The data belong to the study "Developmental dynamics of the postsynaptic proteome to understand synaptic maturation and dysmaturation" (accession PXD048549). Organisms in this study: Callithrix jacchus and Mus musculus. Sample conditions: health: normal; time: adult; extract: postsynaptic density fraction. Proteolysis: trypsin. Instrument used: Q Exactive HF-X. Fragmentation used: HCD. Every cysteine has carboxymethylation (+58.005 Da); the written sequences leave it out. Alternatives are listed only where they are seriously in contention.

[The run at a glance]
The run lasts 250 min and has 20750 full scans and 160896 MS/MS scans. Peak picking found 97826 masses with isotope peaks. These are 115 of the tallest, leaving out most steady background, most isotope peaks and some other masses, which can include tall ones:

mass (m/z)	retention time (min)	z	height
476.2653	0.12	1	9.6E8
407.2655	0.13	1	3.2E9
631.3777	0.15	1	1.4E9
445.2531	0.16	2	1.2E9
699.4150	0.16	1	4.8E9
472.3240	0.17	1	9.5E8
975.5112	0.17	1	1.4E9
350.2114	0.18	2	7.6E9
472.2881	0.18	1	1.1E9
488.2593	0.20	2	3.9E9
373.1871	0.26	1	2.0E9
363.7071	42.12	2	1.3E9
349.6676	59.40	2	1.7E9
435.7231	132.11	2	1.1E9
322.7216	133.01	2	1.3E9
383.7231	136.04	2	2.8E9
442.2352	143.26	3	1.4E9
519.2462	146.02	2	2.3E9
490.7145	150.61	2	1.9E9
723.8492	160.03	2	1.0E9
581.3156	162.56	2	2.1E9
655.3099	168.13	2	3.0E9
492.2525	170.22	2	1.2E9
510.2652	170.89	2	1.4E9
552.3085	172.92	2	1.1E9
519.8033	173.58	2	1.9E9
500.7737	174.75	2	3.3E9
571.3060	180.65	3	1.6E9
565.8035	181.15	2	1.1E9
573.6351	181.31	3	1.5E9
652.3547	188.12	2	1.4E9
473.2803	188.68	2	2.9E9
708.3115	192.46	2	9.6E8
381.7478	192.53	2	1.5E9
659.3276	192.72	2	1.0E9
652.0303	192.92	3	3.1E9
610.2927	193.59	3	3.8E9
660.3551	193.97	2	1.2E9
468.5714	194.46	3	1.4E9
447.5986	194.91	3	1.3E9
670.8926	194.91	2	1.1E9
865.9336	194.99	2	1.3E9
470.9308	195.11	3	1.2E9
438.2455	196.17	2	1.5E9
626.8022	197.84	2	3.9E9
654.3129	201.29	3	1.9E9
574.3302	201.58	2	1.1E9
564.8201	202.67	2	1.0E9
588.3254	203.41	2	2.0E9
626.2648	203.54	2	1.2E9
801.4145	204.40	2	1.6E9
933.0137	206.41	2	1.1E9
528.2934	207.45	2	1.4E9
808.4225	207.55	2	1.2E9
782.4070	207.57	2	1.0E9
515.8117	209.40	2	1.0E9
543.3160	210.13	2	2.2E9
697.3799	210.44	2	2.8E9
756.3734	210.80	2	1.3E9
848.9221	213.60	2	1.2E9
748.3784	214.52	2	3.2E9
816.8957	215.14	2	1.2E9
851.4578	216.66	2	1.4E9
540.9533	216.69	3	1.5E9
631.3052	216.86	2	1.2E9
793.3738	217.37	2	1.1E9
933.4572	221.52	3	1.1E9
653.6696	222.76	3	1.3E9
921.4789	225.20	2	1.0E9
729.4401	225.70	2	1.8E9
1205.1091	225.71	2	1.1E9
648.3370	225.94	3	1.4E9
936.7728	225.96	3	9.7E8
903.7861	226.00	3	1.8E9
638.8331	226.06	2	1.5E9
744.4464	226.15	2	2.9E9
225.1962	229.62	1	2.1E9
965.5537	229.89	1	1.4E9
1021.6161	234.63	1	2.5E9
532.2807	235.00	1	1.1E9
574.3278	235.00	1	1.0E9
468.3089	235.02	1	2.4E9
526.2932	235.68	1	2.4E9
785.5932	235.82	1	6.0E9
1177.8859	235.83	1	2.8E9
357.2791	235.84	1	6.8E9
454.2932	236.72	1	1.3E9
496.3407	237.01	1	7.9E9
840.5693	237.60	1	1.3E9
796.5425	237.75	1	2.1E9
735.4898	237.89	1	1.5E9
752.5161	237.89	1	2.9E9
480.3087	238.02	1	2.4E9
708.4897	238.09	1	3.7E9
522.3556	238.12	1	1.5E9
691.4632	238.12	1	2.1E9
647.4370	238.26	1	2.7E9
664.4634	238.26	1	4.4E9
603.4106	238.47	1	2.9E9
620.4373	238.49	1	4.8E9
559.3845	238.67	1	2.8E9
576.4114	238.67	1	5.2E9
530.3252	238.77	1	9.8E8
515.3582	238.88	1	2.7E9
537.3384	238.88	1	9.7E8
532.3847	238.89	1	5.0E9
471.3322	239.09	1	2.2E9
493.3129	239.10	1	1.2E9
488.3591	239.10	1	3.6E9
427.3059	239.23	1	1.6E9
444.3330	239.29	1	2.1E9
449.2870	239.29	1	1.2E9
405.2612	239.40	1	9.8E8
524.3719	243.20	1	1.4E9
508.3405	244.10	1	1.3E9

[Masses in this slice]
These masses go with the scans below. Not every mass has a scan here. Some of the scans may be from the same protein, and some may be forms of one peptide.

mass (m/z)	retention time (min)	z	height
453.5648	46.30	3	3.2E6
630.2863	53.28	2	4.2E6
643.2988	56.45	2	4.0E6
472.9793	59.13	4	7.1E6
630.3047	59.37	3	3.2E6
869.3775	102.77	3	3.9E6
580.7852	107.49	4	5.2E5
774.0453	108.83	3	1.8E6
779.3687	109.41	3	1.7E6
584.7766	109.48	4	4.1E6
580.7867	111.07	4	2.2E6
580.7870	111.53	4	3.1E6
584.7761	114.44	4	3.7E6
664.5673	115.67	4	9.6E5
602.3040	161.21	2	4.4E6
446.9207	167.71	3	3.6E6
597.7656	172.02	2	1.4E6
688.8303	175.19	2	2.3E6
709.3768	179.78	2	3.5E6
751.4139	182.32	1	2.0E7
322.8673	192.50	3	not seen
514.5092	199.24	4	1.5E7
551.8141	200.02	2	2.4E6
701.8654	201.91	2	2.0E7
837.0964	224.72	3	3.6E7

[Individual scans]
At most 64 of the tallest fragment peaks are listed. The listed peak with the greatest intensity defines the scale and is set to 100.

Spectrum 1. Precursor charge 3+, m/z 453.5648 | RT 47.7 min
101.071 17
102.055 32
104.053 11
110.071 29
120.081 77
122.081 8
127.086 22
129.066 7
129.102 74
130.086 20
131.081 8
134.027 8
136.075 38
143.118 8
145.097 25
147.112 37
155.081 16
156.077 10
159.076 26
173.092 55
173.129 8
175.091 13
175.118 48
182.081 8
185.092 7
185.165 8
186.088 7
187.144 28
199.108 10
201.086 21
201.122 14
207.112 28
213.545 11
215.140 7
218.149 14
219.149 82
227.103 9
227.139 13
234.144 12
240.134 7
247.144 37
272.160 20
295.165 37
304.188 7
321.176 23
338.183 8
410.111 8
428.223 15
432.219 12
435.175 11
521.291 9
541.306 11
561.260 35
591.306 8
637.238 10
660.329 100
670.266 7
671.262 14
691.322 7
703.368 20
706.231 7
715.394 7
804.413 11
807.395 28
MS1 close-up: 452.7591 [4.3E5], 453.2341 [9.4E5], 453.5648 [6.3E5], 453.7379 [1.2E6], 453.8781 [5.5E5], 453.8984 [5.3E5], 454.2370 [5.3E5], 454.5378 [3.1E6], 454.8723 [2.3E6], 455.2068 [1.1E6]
Candidates:
- AEPEKTEGVAEAK | very likely, 90%
Ions assigned: 102.06 -> imm(E) | 129.10 -> y1-H2O | 130.09 -> y1-NH3 | 147.11 -> y1 | 173.09 -> a2 | 201.09 -> b2 | 201.12 -> y2-NH3 | 218.15 -> y2 | 703.37 -> y7 | 804.41 -> y8

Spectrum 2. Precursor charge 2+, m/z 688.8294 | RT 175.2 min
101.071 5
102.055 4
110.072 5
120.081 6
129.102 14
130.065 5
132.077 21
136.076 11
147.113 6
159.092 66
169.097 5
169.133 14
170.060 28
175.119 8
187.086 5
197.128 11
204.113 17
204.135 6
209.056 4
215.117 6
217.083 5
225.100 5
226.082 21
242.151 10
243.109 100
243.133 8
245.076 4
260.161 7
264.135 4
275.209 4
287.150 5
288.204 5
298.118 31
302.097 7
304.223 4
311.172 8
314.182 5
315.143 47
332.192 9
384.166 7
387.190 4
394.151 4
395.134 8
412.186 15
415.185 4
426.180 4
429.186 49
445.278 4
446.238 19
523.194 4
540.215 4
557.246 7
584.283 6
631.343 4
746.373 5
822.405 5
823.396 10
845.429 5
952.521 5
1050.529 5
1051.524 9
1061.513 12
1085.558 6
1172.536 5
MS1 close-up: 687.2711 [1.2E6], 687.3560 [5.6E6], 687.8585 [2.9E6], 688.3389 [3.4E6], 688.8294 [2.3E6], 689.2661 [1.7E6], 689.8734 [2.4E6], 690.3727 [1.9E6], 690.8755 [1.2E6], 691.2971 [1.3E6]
Candidates:
- WQSEVDDAIQGK isolated at M+1 | near certain, 99%
Ions assigned: 101.07 -> imm(Q) | 102.06 -> imm(E) | 129.10 -> y1-H2O | 147.11 -> y1 | 159.09 -> imm(W) | 204.14 -> y2 | 287.15 -> a2 | 298.12 -> b2-NH3 | 302.10 -> internal DDA | 314.18 -> y3-H2O | 315.14 -> b2 | 332.19 -> y3 | 384.17 -> b3-H2O | 415.19 -> internal DDAI | 445.28 -> y4 | 631.34 -> y6 | 746.37 -> y7 | 845.43 -> y8 | 1061.51 -> y10 | 1172.54 -> b10

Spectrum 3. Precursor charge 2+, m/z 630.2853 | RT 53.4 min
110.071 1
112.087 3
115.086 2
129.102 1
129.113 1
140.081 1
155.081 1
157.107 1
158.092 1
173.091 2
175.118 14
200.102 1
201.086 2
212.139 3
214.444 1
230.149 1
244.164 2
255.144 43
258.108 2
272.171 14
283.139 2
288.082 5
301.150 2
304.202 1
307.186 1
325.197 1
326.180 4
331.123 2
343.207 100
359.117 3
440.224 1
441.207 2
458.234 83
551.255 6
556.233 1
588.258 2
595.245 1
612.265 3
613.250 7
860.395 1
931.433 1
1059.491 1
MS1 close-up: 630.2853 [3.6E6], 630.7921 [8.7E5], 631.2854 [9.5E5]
Candidates:
- AEGAAAEEEGTPK | very likely, 90%
Ions assigned: 129.10 -> y1-H2O | 173.09 -> a2 | 201.09 -> b2 | 244.16 -> y2 | 258.11 -> b3 | 860.40 -> y8 | 931.43 -> y9 | 1059.49 -> y11

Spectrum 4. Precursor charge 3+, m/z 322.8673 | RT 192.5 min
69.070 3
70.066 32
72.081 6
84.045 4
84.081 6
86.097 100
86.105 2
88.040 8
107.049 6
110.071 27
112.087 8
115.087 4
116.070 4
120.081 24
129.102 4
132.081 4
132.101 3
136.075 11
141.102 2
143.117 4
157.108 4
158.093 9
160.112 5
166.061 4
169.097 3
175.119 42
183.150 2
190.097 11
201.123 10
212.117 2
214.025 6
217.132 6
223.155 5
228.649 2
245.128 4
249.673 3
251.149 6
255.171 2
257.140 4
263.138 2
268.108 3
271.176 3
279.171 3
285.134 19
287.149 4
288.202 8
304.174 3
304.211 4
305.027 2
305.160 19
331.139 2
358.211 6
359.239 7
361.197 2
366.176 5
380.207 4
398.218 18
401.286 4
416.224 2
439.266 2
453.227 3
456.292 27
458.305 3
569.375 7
Candidates:
- LFHIPAIR | near certain, 99%
Ions assigned: 70.07 -> imm(P) | 86.10 -> imm(L/I) | 110.07 -> imm(H) | 112.09 -> imm(R-NH3) | 120.08 -> imm(F) | 141.10 -> internal PA-CO | 157.11 -> y1-H2O | 158.09 -> y1-NH3 | 169.10 -> internal PA | 175.12 -> y1 | 223.16 -> internal HI-CO | 228.65 -> y4++ | 251.15 -> internal HI | 257.14 -> internal FH-CO | 271.18 -> y2-NH3 | 285.13 -> internal FH | 288.20 -> y2 | 359.24 -> y3 | 380.21 -> b3-H2O | 398.22 -> b3 | 439.27 -> y4-NH3 | 456.29 -> y4 | 569.38 -> y5

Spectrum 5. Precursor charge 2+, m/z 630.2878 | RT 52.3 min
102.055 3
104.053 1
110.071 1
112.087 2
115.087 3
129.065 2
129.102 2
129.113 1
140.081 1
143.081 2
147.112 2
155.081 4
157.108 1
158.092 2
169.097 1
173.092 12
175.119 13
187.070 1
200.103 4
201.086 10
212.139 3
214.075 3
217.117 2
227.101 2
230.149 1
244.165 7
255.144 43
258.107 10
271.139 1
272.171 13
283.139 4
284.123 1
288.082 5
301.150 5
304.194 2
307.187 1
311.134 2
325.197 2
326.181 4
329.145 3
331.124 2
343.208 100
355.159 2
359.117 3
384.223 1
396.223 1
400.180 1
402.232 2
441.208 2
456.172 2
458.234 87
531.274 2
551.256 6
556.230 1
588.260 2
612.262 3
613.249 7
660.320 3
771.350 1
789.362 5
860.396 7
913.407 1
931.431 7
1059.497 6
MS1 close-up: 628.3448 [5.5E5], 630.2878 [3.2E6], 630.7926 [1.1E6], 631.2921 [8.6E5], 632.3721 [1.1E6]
The same precursor as scan 3. Shared peaks include that scan's b2, b3, y2, y8, y9 and y11.
Candidates:
- AEGAAAEEEGTPK | very likely, 90%
Ions assigned: 102.06 -> imm(E) | 129.10 -> y1-H2O | 147.11 -> y1 | 173.09 -> a2 | 201.09 -> b2 | 244.17 -> y2 | 258.11 -> b3 | 301.15 -> a4 | 311.13 -> b4-H2O | 329.15 -> b4 | 384.22 -> y4-H2O | 400.18 -> b5 | 402.23 -> y4 | 531.27 -> y5 | 660.32 -> y6 | 771.35 -> y7-H2O | 789.36 -> y7 | 860.40 -> y8 | 931.43 -> y9 | 1059.50 -> y11

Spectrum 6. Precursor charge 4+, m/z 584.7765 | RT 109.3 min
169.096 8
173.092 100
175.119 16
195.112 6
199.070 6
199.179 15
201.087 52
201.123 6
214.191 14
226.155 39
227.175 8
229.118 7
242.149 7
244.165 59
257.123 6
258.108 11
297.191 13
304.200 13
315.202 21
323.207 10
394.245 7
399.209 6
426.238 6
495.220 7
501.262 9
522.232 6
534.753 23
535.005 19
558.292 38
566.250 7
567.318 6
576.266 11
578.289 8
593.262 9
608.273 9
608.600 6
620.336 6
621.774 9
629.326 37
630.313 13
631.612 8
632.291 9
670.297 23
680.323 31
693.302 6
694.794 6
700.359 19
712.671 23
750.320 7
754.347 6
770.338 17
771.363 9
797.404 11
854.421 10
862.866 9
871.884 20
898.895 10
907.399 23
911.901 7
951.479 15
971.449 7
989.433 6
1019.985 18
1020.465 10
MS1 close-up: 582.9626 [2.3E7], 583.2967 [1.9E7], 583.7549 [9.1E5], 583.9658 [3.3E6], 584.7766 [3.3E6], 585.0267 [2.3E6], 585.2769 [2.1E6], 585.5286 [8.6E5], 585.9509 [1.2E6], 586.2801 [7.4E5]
Candidates:
- AEPPKAPEQEQAAPGPAAGGEAPK with a calcium ion in place of two protons (+37.947 Da); the site is not settled | very likely, 90%
Ions assigned: 169.10 -> internal AP | 173.09 -> a2 | 195.11 -> internal PP | 201.09 -> b2 | 226.16 -> y2-H2O | 244.17 -> y2 | 257.12 -> internal AAGG | 258.11 -> internal QE | 297.19 -> y3-H2O | 315.20 -> y3 | 323.21 -> internal PPK | 394.25 -> internal PPKA | 399.21 -> y9++ | 426.24 -> y4-H2O | 501.26 -> y5 | 534.75 -> y22++++ | 535.01 -> y22++++ M+1 | 558.29 -> y6 | 629.33 -> y7 | 680.32 -> y21+++ | 693.30 -> b13++ | 700.36 -> y8 | 712.67 -> y22+++ | 770.34 -> b15++ | 797.40 -> y9 | 871.88 -> y18++ | 898.90 -> y19-NH3++ | 907.40 -> y19++ | 951.48 -> y11 | 971.45 -> y20++ | 1019.99 -> y21++

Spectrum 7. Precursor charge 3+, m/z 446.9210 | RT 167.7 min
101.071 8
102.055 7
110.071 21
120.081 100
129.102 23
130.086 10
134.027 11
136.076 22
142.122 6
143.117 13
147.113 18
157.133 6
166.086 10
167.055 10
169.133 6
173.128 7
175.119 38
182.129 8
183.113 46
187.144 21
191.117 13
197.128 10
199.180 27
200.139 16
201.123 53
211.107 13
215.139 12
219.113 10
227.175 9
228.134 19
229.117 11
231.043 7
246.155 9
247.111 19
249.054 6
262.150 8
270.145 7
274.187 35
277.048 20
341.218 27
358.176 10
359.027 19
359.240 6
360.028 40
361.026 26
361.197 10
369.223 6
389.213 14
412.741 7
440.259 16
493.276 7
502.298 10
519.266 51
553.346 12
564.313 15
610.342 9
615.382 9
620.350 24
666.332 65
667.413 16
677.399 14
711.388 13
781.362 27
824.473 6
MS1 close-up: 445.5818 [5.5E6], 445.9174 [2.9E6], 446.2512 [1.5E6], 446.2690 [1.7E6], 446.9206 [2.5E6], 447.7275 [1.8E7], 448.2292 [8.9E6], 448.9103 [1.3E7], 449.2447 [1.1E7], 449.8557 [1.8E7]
Candidates:
- QVSSLLTNHLAR | very likely, 90%
Ions assigned: 101.07 -> a1 | 110.07 -> imm(H) | 175.12 -> y1 | 200.14 -> a2 | 211.11 -> b2-NH3 | 228.13 -> b2 | 246.16 -> y2 | 359.24 -> y3 | 412.74 -> y7++ | 610.34 -> y5 | 711.39 -> y6 | 824.47 -> y7

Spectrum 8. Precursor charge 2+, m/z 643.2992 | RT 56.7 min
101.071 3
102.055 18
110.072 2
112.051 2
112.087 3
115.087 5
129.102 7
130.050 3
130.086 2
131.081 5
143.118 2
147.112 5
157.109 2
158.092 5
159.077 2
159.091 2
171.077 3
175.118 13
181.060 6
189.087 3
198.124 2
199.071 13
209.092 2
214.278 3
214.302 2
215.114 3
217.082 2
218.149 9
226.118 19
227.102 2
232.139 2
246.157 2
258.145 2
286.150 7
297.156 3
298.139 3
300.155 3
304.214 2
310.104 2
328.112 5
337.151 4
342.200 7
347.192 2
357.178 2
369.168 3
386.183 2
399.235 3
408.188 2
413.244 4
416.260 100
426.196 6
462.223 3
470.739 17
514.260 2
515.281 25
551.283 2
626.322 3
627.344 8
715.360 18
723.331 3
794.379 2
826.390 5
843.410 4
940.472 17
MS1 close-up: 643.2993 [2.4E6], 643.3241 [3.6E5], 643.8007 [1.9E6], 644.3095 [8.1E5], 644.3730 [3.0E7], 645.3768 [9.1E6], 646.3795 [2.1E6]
Candidates:
- ESEPQAEPAEAK | near certain, 99%
Ions assigned: 101.07 -> imm(Q) | 102.06 -> a1 | 129.10 -> y1-H2O | 130.09 -> y1-NH3 | 147.11 -> y1 | 189.09 -> a2 | 199.07 -> b2-H2O | 217.08 -> b2 | 218.15 -> y2 | 297.16 -> internal PQA | 298.14 -> internal AEP | 328.11 -> b3-H2O | 347.19 -> y3 | 426.20 -> internal EPQA | 462.22 -> y9-NH3++ | 470.74 -> y9++ | 515.28 -> y5 | 715.36 -> y7 | 826.39 -> y8-NH3 | 843.41 -> y8 | 940.47 -> y9

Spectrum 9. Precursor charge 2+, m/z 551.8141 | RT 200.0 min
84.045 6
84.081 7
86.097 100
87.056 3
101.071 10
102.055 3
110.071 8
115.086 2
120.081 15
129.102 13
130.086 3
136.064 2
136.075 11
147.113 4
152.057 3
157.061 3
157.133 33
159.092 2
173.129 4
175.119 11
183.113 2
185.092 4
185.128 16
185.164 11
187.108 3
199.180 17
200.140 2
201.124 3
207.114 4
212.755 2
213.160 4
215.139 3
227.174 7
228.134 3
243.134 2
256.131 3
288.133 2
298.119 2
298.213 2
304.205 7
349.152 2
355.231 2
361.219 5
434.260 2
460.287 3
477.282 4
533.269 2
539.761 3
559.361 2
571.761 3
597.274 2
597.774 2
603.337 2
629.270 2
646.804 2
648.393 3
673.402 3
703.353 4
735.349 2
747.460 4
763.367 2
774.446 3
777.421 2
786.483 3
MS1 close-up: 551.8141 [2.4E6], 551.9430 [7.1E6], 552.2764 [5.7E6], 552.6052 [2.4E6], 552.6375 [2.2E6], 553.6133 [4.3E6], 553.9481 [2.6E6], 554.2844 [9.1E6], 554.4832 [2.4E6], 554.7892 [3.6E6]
Candidates:
- EWLNVAITR isolated at M+1 | toss-up, 55%
Ions assigned: 84.05 -> imm(E-H2O) | 86.10 -> imm(L/I) | 87.06 -> imm(N) | 102.06 -> a1 | 159.09 -> imm(W) | 175.12 -> y1 | 288.13 -> a2 | 298.12 -> b2-H2O | 460.29 -> y4 | 559.36 -> y5 | 673.40 -> y6 | 786.48 -> y7

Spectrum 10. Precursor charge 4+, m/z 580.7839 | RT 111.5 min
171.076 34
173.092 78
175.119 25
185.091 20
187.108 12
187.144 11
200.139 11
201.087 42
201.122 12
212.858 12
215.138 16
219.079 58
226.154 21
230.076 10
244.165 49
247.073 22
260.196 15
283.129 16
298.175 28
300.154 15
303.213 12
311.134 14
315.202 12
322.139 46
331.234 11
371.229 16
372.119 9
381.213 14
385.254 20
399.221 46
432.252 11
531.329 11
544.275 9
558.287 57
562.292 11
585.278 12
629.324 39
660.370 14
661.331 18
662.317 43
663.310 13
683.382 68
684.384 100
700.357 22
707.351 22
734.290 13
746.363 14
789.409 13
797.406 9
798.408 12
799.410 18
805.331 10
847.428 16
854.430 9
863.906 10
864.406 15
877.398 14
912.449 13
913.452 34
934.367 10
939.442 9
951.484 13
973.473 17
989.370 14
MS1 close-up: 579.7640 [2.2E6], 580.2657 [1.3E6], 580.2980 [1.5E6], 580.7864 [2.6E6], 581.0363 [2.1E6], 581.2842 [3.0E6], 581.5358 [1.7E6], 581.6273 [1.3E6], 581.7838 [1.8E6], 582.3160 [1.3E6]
Candidates:
- AEPPKAPEQEQAAPGPAAGGEAPK with a sodium ion in place of a proton (+21.982 Da); the site is not settled | toss-up, 40%
Ions assigned: 173.09 -> a2 | 201.09 -> b2 | 226.15 -> y2-H2O | 244.17 -> y2 | 298.18 -> y3-NH3 | 315.20 -> y3 | 558.29 -> y6 | 629.32 -> y7 | 700.36 -> y8 | 707.35 -> y22+++ | 797.41 -> y9 | 854.43 -> y10 | 863.91 -> y18++ | 864.41 -> y18++ M+1 | 951.48 -> y11

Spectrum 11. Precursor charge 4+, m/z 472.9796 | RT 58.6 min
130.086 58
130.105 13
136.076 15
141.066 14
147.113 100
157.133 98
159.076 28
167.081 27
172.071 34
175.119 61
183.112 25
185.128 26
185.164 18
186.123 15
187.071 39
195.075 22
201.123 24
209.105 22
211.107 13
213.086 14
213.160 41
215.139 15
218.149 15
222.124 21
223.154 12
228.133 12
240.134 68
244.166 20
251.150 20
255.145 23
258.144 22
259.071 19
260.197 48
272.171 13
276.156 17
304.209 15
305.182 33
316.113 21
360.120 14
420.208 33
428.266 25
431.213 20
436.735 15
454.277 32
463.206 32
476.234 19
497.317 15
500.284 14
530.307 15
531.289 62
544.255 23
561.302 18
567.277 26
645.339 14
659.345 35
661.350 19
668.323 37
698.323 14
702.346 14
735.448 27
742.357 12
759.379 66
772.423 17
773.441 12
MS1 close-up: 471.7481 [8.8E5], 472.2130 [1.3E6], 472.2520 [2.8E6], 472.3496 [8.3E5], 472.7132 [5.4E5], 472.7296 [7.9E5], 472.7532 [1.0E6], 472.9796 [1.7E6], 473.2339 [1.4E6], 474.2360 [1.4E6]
Candidates:
- EKPDKDAQDAEGKAEEK isolated at M+1 | likely, 75%
Ions assigned: 130.09 -> y1-NH3 | 147.11 -> y1 | 240.13 -> b2-H2O | 258.14 -> b2 | 276.16 -> y2 | 316.11 -> internal DAE | 476.23 -> y4 | 544.26 -> y15+++ | 661.35 -> y6 | 698.32 -> b13-NH3++ | 742.36 -> b14++

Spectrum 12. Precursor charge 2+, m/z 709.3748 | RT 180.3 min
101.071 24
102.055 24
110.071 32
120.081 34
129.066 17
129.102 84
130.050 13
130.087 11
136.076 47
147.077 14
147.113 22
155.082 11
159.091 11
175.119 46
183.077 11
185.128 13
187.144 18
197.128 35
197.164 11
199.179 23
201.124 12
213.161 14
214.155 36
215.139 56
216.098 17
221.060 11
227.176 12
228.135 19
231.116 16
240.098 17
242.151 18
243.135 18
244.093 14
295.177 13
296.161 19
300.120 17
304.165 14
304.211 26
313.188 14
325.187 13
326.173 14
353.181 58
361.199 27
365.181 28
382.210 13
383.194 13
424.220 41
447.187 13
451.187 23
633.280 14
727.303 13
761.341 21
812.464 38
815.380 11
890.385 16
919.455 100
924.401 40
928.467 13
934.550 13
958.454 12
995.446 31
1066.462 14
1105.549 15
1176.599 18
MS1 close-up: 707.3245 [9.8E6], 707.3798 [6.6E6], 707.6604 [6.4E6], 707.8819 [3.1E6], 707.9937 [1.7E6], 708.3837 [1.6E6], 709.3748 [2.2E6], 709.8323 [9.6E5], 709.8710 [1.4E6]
Candidates:
- QLASVPSSQLCVK | very likely, 90%
Ions assigned: 101.07 -> a1 | 129.10 -> y1-H2O | 130.09 -> y1-NH3 | 147.11 -> y1 | 214.16 -> a2 | 242.15 -> b2 | 295.18 -> b3-H2O | 296.16 -> b3-NH3 | 313.19 -> b3 | 382.21 -> b4-H2O | 383.19 -> b4-NH3 | 919.46 -> y8 | 1105.55 -> y10 | 1176.60 -> y11

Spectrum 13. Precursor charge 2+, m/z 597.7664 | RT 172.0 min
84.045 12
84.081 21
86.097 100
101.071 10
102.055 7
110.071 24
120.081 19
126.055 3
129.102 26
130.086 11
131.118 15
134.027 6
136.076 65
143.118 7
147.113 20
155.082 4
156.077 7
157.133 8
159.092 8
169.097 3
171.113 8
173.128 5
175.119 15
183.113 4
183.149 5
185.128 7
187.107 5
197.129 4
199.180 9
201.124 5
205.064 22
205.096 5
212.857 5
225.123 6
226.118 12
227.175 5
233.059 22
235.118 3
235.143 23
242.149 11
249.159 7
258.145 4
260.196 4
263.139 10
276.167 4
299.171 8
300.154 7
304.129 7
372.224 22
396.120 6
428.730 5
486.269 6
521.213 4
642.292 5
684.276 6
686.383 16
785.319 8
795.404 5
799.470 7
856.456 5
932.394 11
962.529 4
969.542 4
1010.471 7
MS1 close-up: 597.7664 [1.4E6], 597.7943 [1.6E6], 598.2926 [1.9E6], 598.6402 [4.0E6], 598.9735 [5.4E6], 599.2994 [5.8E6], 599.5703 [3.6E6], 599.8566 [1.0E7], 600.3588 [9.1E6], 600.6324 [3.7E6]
Candidates:
- VYFTYCGQR | near certain, 99%
Ions assigned: 84.05 -> imm(Q-NH3) | 101.07 -> imm(Q) | 120.08 -> imm(F) | 136.08 -> imm(Y) | 175.12 -> y1 | 235.14 -> a2 | 263.14 -> b2 | 521.21 -> y4 | 684.28 -> y5 | 785.32 -> y6 | 932.39 -> y7

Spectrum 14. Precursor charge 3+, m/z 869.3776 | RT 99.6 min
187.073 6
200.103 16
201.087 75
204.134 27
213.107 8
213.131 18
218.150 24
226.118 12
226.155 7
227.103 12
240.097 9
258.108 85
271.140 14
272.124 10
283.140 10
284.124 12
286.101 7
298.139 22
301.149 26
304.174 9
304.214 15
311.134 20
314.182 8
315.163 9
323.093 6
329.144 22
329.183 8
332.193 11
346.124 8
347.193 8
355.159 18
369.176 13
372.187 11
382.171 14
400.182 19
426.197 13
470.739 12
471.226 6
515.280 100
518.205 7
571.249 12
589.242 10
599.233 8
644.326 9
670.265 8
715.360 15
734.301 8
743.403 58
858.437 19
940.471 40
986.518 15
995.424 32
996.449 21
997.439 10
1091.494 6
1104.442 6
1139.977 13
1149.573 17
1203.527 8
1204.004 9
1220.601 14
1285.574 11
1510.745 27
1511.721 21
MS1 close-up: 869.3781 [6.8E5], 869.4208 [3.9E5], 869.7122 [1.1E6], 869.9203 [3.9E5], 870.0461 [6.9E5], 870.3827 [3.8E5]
Against scan 8, the neutral mass is about 1320.53 Da heavier. The peaks in common include scan 8's y2, y3, y5, y7, y9 and y9++.
Candidates:
- AEGAAAEEEGT[Phospho]PKESEPQAEPAEAK | very likely, 85%
- AEGAAAEEEGTPKES[Phospho]EPQAEPAEAK | long shot, 5%
The doubt is over which residue is modified.
Ions assigned, assuming the first: 187.07 -> internal EG | 200.10 -> internal QA | 201.09 -> b2 | 218.15 -> y2 | 226.12 -> internal PQ | 226.16 -> internal PK | 227.10 -> internal EP | 240.10 -> b3-H2O | 258.11 -> b3 | 271.14 -> internal GAAA | 272.12 -> internal AAE | 298.14 -> internal AEP | 301.15 -> a4 | 311.13 -> b4-H2O | 329.14 -> b4 | 329.18 -> y3-H2O | 346.12 -> internal ESE | 347.19 -> y3 | 355.16 -> internal EPQ | 369.18 -> internal AEPA | 372.19 -> a5 | 382.17 -> b5-H2O | 400.18 -> b5 | 426.20 -> internal EPQA | 470.74 -> y9++ | 515.28 -> y5 | 644.33 -> y6 | 715.36 -> y7 | 940.47 -> y9 | 995.42 -> y18-NH3++ | 997.44 -> b20-H3PO4++ | 1203.53 -> y23++ | 1285.57 -> y12 | 1510.75 -> y14

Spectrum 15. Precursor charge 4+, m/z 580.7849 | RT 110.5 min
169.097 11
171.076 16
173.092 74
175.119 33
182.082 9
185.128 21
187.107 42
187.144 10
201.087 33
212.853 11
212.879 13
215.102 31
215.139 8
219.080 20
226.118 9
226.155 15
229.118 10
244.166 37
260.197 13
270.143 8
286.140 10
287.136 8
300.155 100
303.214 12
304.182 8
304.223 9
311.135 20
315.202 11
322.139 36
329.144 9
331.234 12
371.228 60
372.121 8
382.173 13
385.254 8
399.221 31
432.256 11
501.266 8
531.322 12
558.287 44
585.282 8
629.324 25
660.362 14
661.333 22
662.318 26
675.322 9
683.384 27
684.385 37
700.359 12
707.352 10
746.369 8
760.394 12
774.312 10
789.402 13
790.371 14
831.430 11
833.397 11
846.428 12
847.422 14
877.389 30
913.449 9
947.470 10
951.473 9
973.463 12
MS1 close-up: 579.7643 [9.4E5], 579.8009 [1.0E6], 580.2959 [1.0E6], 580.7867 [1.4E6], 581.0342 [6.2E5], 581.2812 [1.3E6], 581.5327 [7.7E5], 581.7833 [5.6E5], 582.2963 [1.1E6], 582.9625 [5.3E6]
Candidates:
- AEPPKAPEQEQAAPGPAAGGEAPK with a sodium ion in place of a proton (+21.982 Da) (unlocalised) | toss-up, 40%
Ions assigned: 173.09 -> a2 | 201.09 -> b2 | 226.12 -> internal APG | 226.16 -> y2-H2O | 244.17 -> y2 | 270.14 -> a3 | 311.14 -> internal EQA-H2O | 315.20 -> y3 | 329.14 -> internal EQA | 501.27 -> y5 | 558.29 -> y6 | 629.32 -> y7 | 700.36 -> y8 | 707.35 -> y22+++

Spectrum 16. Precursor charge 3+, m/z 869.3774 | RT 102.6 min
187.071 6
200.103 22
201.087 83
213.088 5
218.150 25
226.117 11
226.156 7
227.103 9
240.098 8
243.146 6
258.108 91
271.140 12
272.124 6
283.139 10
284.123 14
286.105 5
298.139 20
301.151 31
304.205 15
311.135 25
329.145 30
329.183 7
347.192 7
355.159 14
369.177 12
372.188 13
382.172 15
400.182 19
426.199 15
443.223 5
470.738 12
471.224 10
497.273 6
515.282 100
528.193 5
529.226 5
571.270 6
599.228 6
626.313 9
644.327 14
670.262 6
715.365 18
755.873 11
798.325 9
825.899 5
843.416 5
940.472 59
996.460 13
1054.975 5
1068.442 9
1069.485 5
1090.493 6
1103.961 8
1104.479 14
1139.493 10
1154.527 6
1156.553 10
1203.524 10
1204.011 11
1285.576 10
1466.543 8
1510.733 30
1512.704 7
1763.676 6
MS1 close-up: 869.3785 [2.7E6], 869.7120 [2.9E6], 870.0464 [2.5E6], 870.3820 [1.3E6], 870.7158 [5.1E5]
The same precursor as scan 14, but 3 min later. Recurring here: that scan's y5, y6, y7, y9, y9++, y12, y14 and y23++.
Candidates:
- AEGAAAEEEGT[Phospho]PKESEPQAEPAEAK | very likely, 95%
Ions assigned: 187.07 -> internal EG | 200.10 -> internal QA | 201.09 -> b2 | 218.15 -> y2 | 226.12 -> internal PQ | 226.16 -> internal PK | 227.10 -> internal EP | 240.10 -> b3-H2O | 258.11 -> b3 | 271.14 -> internal GAAA | 272.12 -> internal AAE | 298.14 -> internal AEP | 301.15 -> a4 | 311.14 -> b4-H2O | 329.15 -> b4 | 329.18 -> y3-H2O | 347.19 -> y3 | 355.16 -> internal EPQ | 369.18 -> internal AEPA | 372.19 -> a5 | 382.17 -> b5-H2O | 400.18 -> b5 | 426.20 -> internal EPQA | 443.22 -> a6 | 470.74 -> y9++ | 471.22 -> b6 | 497.27 -> y5-H2O | 515.28 -> y5 | 571.27 -> internal PKESE | 626.31 -> y6-H2O | 644.33 -> y6 | 715.37 -> y7 | 755.87 -> y14++ | 825.90 -> y16-H3PO4++ | 843.42 -> y8 | 940.47 -> y9 | 1054.98 -> y20-H3PO4++ | 1068.44 -> y19++ | 1090.49 -> y21-H3PO4++ | 1103.96 -> y20++ | 1139.49 -> y21++ | 1154.53 -> y23-H3PO4++ | 1156.55 -> y11 | 1203.52 -> y23++ | 1285.58 -> y12 | 1510.73 -> y14 | 1763.68 -> b17

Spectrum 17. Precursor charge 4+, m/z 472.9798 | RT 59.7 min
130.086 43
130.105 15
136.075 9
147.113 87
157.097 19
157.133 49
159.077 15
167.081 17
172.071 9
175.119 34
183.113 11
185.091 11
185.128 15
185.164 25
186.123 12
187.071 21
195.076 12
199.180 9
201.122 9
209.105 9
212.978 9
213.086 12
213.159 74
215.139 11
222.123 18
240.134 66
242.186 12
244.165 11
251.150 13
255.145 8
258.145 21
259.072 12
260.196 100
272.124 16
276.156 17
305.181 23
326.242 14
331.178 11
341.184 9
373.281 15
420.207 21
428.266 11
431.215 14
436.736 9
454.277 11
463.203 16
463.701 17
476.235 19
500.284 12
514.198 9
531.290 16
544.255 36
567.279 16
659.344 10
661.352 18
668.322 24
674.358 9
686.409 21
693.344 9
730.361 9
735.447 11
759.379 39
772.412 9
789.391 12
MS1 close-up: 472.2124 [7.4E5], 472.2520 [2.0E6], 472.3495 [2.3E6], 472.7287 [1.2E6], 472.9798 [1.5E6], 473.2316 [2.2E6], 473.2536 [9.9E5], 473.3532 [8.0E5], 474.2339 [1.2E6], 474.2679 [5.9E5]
Candidates:
- EKPDKDAQDAEGKAEEK isolated at M+1 | likely, 75%
Ions assigned: 130.09 -> y1-NH3 | 147.11 -> y1 | 240.13 -> b2-H2O | 258.15 -> b2 | 276.16 -> y2 | 331.18 -> y6++ | 341.18 -> internal KPD | 431.22 -> y8++ | 476.24 -> y4 | 544.26 -> y15+++ | 661.35 -> y6

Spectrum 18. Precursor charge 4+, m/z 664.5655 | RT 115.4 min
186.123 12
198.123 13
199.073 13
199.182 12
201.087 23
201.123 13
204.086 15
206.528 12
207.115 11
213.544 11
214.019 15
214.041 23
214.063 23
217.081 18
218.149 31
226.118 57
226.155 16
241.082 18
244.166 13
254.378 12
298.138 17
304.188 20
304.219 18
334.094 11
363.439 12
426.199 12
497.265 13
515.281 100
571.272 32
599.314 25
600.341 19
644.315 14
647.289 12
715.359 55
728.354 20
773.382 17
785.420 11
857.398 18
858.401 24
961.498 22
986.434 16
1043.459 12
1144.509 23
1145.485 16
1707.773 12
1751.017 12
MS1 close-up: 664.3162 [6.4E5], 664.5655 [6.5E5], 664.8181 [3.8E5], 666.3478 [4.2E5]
Candidates:
- KAEGAAAEEEGTPKESEPQAEPAEAK isolated at M+1 | very likely, 85%
Ions assigned: 201.12 -> y2-NH3 | 218.15 -> y2 | 298.14 -> internal AEP | 426.20 -> internal EPQA | 497.27 -> y5-H2O | 515.28 -> y5 | 571.27 -> internal PKESE | 599.31 -> b7 | 644.32 -> y6 | 715.36 -> y7 | 728.35 -> b8 | 857.40 -> b9 | 858.40 -> b9 M+1 | 986.43 -> b10 | 1043.46 -> b11 | 1144.51 -> b12

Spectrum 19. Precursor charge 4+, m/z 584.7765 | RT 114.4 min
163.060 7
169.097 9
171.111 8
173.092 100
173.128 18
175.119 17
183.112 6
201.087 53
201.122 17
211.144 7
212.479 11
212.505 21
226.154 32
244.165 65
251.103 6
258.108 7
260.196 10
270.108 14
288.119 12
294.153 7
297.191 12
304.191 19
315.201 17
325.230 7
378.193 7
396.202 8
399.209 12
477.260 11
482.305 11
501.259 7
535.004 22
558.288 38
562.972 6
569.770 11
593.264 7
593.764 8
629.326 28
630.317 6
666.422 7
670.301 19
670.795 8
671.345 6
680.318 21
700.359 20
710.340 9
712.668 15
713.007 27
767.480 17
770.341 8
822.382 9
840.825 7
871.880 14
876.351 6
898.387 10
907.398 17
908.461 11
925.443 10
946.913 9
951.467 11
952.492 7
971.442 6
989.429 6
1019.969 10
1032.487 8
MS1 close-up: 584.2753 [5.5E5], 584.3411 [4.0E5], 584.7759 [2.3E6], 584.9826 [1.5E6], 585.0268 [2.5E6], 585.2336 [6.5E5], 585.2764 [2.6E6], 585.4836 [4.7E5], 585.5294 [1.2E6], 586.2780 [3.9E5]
Same precursor as scan 6, but 5 min later. A modification may sit on another residue here, which would move the fragments between the two sites. Shared peaks include that scan's y9++, y11, y18++, y19++, y20++, y21++, y21+++ and y22+++.
Candidates:
- AEPPKAPEQEQAAPGPAAGGEAPK and a calcium ion in place of two protons (+37.947 Da), position not fixed by the fragments | very likely, 90%
Ions assigned: 169.10 -> internal AP | 173.09 -> a2 | 201.09 -> b2 | 226.15 -> y2-H2O | 244.17 -> y2 | 258.11 -> internal EQ | 297.19 -> y3-H2O | 315.20 -> y3 | 399.21 -> y9++ | 501.26 -> y5 | 558.29 -> y6 | 629.33 -> y7 | 680.32 -> y21+++ | 700.36 -> y8 | 712.67 -> y22+++ | 713.01 -> y22+++ M+1 | 770.34 -> b15++ | 871.88 -> y18++ | 898.39 -> y19-H2O++ | 907.40 -> y19++ | 946.91 -> b20++ | 951.47 -> y11 | 971.44 -> y20++ | 1019.97 -> y21++

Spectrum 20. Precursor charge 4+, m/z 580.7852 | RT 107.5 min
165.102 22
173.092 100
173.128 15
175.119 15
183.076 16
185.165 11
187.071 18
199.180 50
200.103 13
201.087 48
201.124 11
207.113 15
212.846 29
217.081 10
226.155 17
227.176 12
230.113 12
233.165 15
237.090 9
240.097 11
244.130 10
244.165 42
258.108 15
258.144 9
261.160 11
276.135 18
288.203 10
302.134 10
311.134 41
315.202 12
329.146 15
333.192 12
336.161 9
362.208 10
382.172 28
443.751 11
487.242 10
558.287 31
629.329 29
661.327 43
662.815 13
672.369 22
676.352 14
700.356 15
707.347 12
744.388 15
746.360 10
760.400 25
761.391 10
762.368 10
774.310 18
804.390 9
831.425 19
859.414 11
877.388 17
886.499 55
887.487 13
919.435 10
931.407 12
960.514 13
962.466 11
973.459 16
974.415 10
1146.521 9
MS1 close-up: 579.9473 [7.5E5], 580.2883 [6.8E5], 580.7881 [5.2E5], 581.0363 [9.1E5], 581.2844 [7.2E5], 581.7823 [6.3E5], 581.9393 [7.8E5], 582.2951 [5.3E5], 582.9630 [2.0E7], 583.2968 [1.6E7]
Candidates: unidentified

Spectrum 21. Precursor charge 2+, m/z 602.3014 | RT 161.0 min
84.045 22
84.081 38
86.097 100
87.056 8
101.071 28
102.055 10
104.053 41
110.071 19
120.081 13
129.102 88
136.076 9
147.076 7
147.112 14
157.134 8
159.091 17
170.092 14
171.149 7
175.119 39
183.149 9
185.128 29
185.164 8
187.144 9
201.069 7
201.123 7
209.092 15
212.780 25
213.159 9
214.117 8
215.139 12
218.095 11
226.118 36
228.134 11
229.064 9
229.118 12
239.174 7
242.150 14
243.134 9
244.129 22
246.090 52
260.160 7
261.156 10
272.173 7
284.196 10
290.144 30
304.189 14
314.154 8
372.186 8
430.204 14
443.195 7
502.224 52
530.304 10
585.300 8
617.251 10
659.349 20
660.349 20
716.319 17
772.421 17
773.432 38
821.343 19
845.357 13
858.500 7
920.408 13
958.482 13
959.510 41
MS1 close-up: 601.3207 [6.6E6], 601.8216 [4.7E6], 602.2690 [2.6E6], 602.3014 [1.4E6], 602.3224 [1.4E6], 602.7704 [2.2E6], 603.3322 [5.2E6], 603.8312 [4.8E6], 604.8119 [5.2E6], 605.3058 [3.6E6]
Candidates:
- LAVVEVQCER | very likely, 90%
Ions assigned: 84.05 -> imm(E-H2O) | 86.10 -> imm(L/I) | 101.07 -> imm(Q) | 102.06 -> imm(E) | 157.13 -> a2 | 175.12 -> y1 | 185.13 -> b2 | 284.20 -> b3 | 821.34 -> y6 | 920.41 -> y7

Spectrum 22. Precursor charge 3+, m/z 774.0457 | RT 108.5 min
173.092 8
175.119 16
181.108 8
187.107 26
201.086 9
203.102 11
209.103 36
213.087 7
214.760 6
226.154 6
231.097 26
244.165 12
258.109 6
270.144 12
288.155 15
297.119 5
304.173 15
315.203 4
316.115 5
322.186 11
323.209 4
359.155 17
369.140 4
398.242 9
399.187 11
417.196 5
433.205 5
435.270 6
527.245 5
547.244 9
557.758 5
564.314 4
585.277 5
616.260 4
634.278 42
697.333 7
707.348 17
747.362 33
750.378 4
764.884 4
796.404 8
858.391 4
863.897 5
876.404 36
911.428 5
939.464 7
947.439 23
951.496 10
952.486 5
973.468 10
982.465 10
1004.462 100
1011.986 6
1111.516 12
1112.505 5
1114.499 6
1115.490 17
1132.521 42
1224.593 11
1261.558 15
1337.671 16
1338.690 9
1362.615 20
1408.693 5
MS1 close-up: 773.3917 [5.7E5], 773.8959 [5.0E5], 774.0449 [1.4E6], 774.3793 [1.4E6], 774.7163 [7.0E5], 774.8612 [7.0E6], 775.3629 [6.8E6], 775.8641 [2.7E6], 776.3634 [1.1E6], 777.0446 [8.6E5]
Candidates:
- AEPPKAPEQEQAAPGPAAGGEAPK with a sodium ion in place of a proton (+21.982 Da) (unlocalised) | long shot, 30%
Ions assigned: 173.09 -> a2 | 201.09 -> b2 | 226.15 -> y2-H2O | 244.17 -> y2 | 270.14 -> a3 | 315.20 -> y3 | 707.35 -> y22+++ | 863.90 -> y18++ | 951.50 -> y11 | 1011.99 -> y21++

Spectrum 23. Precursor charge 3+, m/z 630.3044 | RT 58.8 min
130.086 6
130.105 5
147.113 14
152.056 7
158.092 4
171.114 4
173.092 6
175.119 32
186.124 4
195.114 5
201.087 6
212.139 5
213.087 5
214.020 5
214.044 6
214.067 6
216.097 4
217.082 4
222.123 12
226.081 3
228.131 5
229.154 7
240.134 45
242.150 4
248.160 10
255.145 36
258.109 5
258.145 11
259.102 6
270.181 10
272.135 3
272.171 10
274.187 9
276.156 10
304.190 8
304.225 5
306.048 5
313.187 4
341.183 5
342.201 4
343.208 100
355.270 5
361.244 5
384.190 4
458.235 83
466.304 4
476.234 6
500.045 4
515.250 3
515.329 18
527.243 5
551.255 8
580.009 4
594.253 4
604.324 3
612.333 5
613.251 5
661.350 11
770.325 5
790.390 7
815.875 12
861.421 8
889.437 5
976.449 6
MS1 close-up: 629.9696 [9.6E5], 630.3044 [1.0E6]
Candidates:
- EKPDKDAQDAEGKAEEK isolated at M+1 | near certain, 99%
Ions assigned: 130.09 -> y1-NH3 | 147.11 -> y1 | 240.13 -> b2-H2O | 258.11 -> internal AEG | 258.15 -> b2 | 276.16 -> y2 | 341.18 -> internal KPD | 476.23 -> y4 | 527.24 -> internal PDKDA | 604.32 -> y5 | 661.35 -> y6 | 790.39 -> y7 | 815.88 -> y15++ | 861.42 -> y8 | 976.45 -> y9

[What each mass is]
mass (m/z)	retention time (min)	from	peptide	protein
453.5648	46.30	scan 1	AEPEKTEGVAEAK	BASP1
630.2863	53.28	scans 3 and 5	AEGAAAEEEGTPK	BASP1
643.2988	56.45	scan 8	ESEPQAEPAEAK	BASP1
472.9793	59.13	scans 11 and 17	EKPDKDAQDAEGKAEEK isolated at M+1 (uncertain)	BASP1, if the peptide is right
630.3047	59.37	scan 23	EKPDKDAQDAEGKAEEK isolated at M+1	BASP1
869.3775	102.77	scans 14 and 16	AEGAAAEEEGT[Phospho]PKESEPQAEPAEAK	BASP1
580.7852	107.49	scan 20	unknown	-
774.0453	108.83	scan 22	AEPPKAPEQEQAAPGPAAGGEAPK plus a sodium ion in place of a proton (+21.982 Da), site not determined (only a guess)	BASP1, if the peptide is right
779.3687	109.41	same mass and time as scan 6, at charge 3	AEPPKAPEQEQAAPGPAAGGEAPK + a calcium ion in place of two protons (+37.947 Da) (site open)	BASP1
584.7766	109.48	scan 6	AEPPKAPEQEQAAPGPAAGGEAPK and a calcium ion in place of two protons (+37.947 Da), position not fixed by the fragments	BASP1
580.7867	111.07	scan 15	AEPPKAPEQEQAAPGPAAGGEAPK with a sodium ion in place of a proton (+21.982 Da); the site is not settled (only a guess)	BASP1, if the peptide is right
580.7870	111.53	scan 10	AEPPKAPEQEQAAPGPAAGGEAPK plus a sodium ion in place of a proton (+21.982 Da), site not determined (only a guess)	BASP1, if the peptide is right
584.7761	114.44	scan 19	AEPPKAPEQEQAAPGPAAGGEAPK, carrying a calcium ion in place of two protons (+37.947 Da) at an undetermined site	BASP1
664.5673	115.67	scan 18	KAEGAAAEEEGTPKESEPQAEPAEAK isolated at M+1	BASP1
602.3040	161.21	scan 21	LAVVEVQCER	HECTD4
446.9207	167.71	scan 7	QVSSLLTNHLAR	HECTD4
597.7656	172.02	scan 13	VYFTYCGQR	HECTD4
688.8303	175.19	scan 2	WQSEVDDAIQGK isolated at M+1	HECTD4
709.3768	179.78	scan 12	QLASVPSSQLCVK	HECTD4
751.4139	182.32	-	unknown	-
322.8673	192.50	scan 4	LFHIPAIR	HECTD4
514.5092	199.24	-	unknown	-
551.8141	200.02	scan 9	EWLNVAITR isolated at M+1 (uncertain)	HECTD4, if the peptide is right
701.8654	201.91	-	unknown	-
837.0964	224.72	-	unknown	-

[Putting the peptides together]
- Scans 1, 3, 5, 6, 8, 14, 16, 18, 19 and 23: 7 peptides of Brain acid soluble protein 1 (BASP1, F6PRD3). These scans cover residues 25-50, 54-70 and 85-121 of its 227 residues. Scans 10, 11, 15, 17 and 22 may belong here too.
- Scans 2, 4, 7, 12, 13 and 21: 6 peptides of HECT domain E3 ubiquitin protein ligase 4 (HECTD4, F7I5Y7). These scans cover residues 1388-1399, 1775-1786, 2325-2334, 2512-2520, 2887-2894 and 4032-4044 of its 4416 residues. Scan 9 may belong here too.